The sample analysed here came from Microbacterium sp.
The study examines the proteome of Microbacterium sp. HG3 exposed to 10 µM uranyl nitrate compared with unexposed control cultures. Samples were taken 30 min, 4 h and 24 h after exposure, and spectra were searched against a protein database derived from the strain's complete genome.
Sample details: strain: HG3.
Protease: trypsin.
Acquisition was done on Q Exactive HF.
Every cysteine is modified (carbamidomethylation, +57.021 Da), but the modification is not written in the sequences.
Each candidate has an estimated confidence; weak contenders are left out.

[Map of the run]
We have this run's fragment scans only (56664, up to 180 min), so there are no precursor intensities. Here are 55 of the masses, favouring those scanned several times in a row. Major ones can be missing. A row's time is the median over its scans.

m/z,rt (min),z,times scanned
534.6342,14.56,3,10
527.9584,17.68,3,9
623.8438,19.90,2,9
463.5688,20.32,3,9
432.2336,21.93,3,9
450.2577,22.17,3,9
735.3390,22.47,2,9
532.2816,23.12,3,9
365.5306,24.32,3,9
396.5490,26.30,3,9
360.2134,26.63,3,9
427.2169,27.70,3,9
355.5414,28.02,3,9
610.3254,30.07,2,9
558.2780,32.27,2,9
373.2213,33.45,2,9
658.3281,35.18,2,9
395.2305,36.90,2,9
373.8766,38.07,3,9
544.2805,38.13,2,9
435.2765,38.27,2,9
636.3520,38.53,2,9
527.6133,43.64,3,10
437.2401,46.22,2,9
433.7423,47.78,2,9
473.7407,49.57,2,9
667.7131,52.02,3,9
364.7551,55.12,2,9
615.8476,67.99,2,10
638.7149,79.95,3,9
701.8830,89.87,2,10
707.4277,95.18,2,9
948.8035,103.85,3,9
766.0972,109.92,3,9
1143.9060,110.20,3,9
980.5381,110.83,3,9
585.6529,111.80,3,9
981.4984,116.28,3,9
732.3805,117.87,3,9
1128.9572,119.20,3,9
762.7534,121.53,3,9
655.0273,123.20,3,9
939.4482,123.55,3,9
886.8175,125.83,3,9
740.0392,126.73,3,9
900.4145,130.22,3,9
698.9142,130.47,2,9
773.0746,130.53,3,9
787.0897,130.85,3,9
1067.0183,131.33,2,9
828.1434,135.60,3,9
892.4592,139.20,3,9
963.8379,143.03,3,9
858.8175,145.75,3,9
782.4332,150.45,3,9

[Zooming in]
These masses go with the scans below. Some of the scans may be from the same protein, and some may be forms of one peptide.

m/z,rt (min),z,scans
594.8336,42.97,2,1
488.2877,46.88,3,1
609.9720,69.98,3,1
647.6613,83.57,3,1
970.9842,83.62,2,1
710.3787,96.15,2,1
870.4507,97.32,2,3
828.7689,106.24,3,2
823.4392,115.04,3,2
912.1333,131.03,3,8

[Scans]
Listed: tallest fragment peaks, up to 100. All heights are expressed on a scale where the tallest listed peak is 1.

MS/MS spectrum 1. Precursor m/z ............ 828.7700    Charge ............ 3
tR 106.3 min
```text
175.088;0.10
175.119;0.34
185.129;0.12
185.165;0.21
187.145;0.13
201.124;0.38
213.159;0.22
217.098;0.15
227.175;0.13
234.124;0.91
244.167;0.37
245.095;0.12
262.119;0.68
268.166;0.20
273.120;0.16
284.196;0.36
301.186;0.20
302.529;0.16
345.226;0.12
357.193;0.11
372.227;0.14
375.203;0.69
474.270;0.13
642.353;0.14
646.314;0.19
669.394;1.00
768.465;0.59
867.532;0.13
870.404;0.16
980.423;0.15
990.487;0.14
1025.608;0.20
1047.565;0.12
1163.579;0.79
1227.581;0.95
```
Match: NFLATLLLSQGVPM[+15.9949]ISHGDELGR
Match confidence: strong
Fragment assignments:
ion	m/z
y11	1227.581
a2	234.124
y11-CH4SO	1163.579
b3	375.203
b2	262.119
int(LS)	201.124
y1	175.119
y6	646.314
int(SQG)	273.120
y8	870.404
int(LL)	227.175
y4	474.270
y3	345.226
int(LA)	185.129
b2-NH3	245.095
b3-H2O	357.193

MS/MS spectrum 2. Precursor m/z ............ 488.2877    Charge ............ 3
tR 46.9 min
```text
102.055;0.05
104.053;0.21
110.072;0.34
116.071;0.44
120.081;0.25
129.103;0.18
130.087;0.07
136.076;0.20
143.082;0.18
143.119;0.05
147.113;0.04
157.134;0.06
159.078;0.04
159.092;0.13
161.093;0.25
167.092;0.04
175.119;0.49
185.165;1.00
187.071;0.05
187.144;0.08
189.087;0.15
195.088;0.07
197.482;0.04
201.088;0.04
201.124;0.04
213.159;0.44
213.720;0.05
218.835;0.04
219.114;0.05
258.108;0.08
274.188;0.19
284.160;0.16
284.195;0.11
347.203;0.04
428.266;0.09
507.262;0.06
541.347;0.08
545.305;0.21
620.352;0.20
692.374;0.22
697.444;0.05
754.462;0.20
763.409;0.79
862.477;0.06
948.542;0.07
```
Match: STIVLGHGGVLGPVR at M+1
Match confidence: very strong
Fragment assignments:
ion	m/z
y1	175.119
Imm-H	110.072
a2	161.093
y8	754.462
y2	274.188
b3-H2O	284.160
b2	189.087
y4	428.266
y5	541.347
y10	948.542
y7	697.444

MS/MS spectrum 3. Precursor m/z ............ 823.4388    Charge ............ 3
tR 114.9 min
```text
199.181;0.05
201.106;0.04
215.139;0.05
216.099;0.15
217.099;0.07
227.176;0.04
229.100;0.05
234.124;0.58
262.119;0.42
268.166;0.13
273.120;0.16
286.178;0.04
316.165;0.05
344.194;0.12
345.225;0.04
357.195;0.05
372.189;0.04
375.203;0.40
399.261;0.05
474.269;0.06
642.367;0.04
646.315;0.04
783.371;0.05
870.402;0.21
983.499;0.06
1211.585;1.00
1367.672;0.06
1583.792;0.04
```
Against scan 1, the neutral mass is about 15.99 Da lighter. Recurring here: that scan's b2, b3, y3, y4, y6 and y8. Moved by the same mass: scan 1's y11 to 1211.585.
Match: NFLATLLLSQGVPMISHGDELGR
Match confidence: strong
Fragment assignments:
ion	m/z
y11	1211.585
a2	234.124
b2	262.119
b3	375.203
y8	870.402
int(SQG)	273.120
int(SQ)	216.099
int(LAT-H2O)	268.166
y13	1367.672
y4	474.269
y9	983.499
int(LL-CO)	199.181
int(TL)	215.139
int(LATL)	399.261
y7	783.371
int(PM)	229.100
b3-H2O	357.195
int(LL)	227.176
y6	646.315
int(PM-CO)	201.106
b6-H2O	642.367
int(LAT)	286.178
y3	345.225
int(SQGV)	372.189

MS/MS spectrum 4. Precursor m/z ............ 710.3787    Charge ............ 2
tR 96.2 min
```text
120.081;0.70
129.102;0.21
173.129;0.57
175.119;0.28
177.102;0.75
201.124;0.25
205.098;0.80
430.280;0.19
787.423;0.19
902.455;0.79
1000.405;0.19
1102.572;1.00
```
Match: GFLSLDDEIAAIR
Match confidence: very strong
Fragment assignments:
ion	m/z
y10	1102.572
b2	205.098
y8	902.455
a2	177.102
Imm-F	120.081
int(LS-CO)	173.129
y1	175.119
int(LS)	201.124
y4	430.280
y7	787.423

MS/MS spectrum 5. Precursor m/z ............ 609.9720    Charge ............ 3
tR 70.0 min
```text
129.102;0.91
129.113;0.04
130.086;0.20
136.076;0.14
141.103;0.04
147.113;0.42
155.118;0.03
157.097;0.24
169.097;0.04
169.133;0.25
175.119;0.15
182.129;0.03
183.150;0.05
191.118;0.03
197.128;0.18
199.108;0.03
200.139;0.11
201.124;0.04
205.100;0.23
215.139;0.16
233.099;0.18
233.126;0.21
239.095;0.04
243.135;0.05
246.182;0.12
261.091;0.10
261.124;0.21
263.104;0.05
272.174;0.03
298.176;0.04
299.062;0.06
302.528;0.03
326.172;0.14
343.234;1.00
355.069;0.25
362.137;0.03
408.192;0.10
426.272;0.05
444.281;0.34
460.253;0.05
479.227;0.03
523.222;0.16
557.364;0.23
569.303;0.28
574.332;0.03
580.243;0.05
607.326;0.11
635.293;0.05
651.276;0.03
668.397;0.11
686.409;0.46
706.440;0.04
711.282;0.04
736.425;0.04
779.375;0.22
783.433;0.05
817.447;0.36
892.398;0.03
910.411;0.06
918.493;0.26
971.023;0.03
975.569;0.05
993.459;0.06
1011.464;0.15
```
Match: KAPYFDGMTMELTPVK
Match confidence: very strong
Fragment assignments:
ion	m/z
y3	343.234
y1-H2O	129.102
y6	686.409
y1	147.113
y7	817.447
y4	444.281
y8	918.493
int(PV-CO)	169.133
y5	557.364
b7	779.375
int(PY-CO)	233.126
int(PY)	261.124
y1-NH3	130.086
int(PV)	197.128
int(LT)	215.139
int(PYFD)	523.222
b9	1011.464
Imm-Y	136.076
y2	246.182
b2	200.139
y6-H2O	668.397
b5	607.326
int(ME)	261.091
int(PYF)	408.192
b8	910.411
b9-H2O	993.459
int(PYFDG)	580.243
b4	460.253
int(EL)	243.135
y4-H2O	426.272
int(FD)	263.104
int(AP)	169.097
int(AP-CO)	141.103
int(TPV)	298.176
int(PYFDGM)	711.282
int(TP)	199.108
int(TME)	362.137
b8-H2O	892.398
b2-H2O	182.129
int(APYF)	479.227

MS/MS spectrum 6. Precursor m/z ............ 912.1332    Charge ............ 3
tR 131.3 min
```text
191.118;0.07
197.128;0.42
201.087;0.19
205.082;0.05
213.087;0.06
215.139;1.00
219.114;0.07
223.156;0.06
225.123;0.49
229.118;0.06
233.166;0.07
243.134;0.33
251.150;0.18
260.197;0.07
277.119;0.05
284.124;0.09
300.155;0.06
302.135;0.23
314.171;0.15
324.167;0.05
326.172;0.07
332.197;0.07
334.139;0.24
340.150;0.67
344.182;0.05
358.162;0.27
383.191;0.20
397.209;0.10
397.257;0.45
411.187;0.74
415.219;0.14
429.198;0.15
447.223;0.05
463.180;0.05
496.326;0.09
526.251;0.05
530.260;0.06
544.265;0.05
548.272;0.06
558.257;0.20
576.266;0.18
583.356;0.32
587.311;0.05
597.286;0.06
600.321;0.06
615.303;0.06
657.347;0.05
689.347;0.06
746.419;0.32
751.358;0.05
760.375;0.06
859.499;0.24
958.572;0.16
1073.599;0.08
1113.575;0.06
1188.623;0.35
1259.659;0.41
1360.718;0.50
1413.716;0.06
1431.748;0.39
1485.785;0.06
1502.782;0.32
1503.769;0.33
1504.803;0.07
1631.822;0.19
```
Match: ELDAFLAETLEAATADDVLYSVHLK
Match confidence: very strong
Fragment assignments:
ion	m/z
a2	215.139
b4-H2O	411.187
b3-H2O	340.150
y12	1360.718
b2-H2O	225.123
y3	397.257
y11	1259.659
y13	1431.748
y10	1188.623
b2	243.134
y14	1502.782
y6	746.419
y5	583.356
b3	358.162
int(DAF)	334.139
y7	859.499
int(AET)	302.135
b5-H2O	558.257
int(AE)	201.087
y15	1631.822
int(HL)	251.150
b5	576.266
y8	958.572
b4	429.198
int(LAE)	314.171
int(LAET)	415.219
y4	496.326
int(AET-H2O)	284.124
y9	1073.599
y2	260.197
int(ETL-H2O)	326.172
int(AFL)	332.197
int(AF)	219.114
int(AF-CO)	191.118
int(LDA)	300.155
int(LD)	229.118
a5	548.272
b6	689.347
int(HL-CO)	223.156
int(LDAF)	447.223
int(ETL)	344.182
int(SVH)	324.167

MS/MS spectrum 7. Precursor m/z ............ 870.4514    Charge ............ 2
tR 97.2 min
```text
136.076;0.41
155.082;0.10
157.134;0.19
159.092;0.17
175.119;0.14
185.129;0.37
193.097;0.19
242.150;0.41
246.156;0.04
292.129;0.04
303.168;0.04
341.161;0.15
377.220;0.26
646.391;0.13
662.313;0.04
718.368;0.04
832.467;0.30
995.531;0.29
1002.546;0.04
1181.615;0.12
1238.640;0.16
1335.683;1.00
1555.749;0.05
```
Match: LAGYPGWYWTVTVAR
Match confidence: very strong
Fragment assignments:
ion	m/z
y11	1335.683
b3	242.150
Imm-Y	136.076
b2	185.129
y7	832.467
y8	995.531
a2	157.134
Imm-W	159.092
y10	1238.640
int(PGW)	341.161
y1	175.119
y6	646.391
y9	1181.615
int(PG)	155.082
int(AGY)	292.129
y2	246.156

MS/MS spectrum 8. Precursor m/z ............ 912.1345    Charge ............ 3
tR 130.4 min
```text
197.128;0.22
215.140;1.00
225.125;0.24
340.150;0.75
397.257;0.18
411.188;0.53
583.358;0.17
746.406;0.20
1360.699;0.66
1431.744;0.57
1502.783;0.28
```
The same precursor as scan 6. The peaks in common include scan 6's y3, y5, y6, y12, y13 and y14.
Match: ELDAFLAETLEAATADDVLYSVHLK
Match confidence: strong
Fragment assignments:
ion	m/z
a2	215.140
b3-H2O	340.150
y12	1360.699
y13	1431.744
b4-H2O	411.188
y14	1502.783
b2-H2O	225.125
y6	746.406
y3	397.257
y5	583.358

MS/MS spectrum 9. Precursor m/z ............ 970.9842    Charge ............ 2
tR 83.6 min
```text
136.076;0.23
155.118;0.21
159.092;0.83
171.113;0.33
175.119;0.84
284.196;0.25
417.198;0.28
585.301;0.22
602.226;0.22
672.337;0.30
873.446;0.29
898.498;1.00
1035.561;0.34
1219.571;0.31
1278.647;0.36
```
Match: VMWFVNEHPDLVEGIR
Match confidence: strong
Fragment assignments:
ion	m/z
y8	898.498
y1	175.119
Imm-W	159.092
y11	1278.647
y9	1035.561
int(GI)	171.113
b3	417.198

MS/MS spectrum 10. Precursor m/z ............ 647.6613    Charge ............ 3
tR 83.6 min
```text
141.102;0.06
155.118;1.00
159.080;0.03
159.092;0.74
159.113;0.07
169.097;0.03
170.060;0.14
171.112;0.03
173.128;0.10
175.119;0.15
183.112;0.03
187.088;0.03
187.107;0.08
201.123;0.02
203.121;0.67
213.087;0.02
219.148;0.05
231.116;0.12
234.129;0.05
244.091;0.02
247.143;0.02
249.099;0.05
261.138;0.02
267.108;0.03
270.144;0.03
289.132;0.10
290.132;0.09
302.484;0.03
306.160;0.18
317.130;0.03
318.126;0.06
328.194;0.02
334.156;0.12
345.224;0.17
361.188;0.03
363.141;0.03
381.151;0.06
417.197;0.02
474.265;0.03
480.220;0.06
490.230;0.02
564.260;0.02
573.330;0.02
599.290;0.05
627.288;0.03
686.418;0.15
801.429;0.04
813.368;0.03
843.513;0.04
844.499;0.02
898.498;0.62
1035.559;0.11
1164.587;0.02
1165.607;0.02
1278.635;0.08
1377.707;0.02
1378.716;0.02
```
Same neutral mass as scan 9, in a different charge state and at about the same time. The peaks in common include scan 9's b3, y1, y8, y9 and y11.
Match: VMWFVNEHPDLVEGIR
Match confidence: very strong
Fragment assignments:
ion	m/z
Imm-W	159.092
a2	203.121
y8	898.498
int(WF-CO)	306.160
y3	345.224
y6	686.418
y1	175.119
b2	231.116
int(WF)	334.156
y9	1035.559
int(MW-CO)	290.132
y11	1278.635
int(NEH)	381.151
int(MW)	318.126
int(VNEH)	480.220
int(FV-CO)	219.148
int(EH-H2O)	249.099
int(NEH-H2O)	363.141
y4	474.265
int(EH)	267.108
int(FVN)	361.188
int(GI)	171.112
y12 13C	1378.716
b3	417.197
y10	1164.587
y12	1377.707
y5	573.330
int(PD)	213.087
int(FVNE)	490.230
int(NE)	244.091
y3-NH3	328.194
int(FV)	247.143
b4	564.260

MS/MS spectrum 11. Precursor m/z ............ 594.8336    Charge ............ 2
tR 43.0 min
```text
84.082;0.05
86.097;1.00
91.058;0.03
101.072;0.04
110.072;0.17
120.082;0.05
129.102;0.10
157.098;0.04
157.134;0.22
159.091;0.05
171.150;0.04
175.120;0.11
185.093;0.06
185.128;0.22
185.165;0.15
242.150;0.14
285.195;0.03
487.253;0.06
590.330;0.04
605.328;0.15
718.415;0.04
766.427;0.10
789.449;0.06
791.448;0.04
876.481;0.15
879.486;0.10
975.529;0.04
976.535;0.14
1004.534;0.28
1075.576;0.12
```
Match: IAGASALTLSER
Match confidence: very strong
Fragment assignments:
ion	m/z
Imm-L/I	86.097
y10	1004.534
a2	157.134
b2	185.128
y5	605.328
y8	876.481
b3	242.150
y11	1075.576
y1	175.120
y4-NH3	487.253
y7	789.449
y6	718.415

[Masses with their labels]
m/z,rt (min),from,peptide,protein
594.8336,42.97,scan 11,IAGASALTLSER,-
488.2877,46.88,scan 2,STIVLGHGGVLGPVR at M+1,-
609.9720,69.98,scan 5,KAPYFDGMTMELTPVK,-
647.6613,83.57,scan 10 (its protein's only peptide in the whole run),VMWFVNEHPDLVEGIR,3-hydroxyisobutyryl-CoA hydrolase (A0A4Y4B730) (rests on one peptide)
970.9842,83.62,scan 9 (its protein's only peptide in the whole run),VMWFVNEHPDLVEGIR,3-hydroxyisobutyryl-CoA hydrolase (A0A4Y4B730) (rests on one peptide)
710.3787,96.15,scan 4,GFLSLDDEIAAIR,-
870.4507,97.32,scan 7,LAGYPGWYWTVTVAR,-
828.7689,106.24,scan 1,NFLATLLLSQGVPM[+15.9949]ISHGDELGR,-
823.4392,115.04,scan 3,NFLATLLLSQGVPMISHGDELGR,-
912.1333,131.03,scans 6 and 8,ELDAFLAETLEAATADDVLYSVHLK,-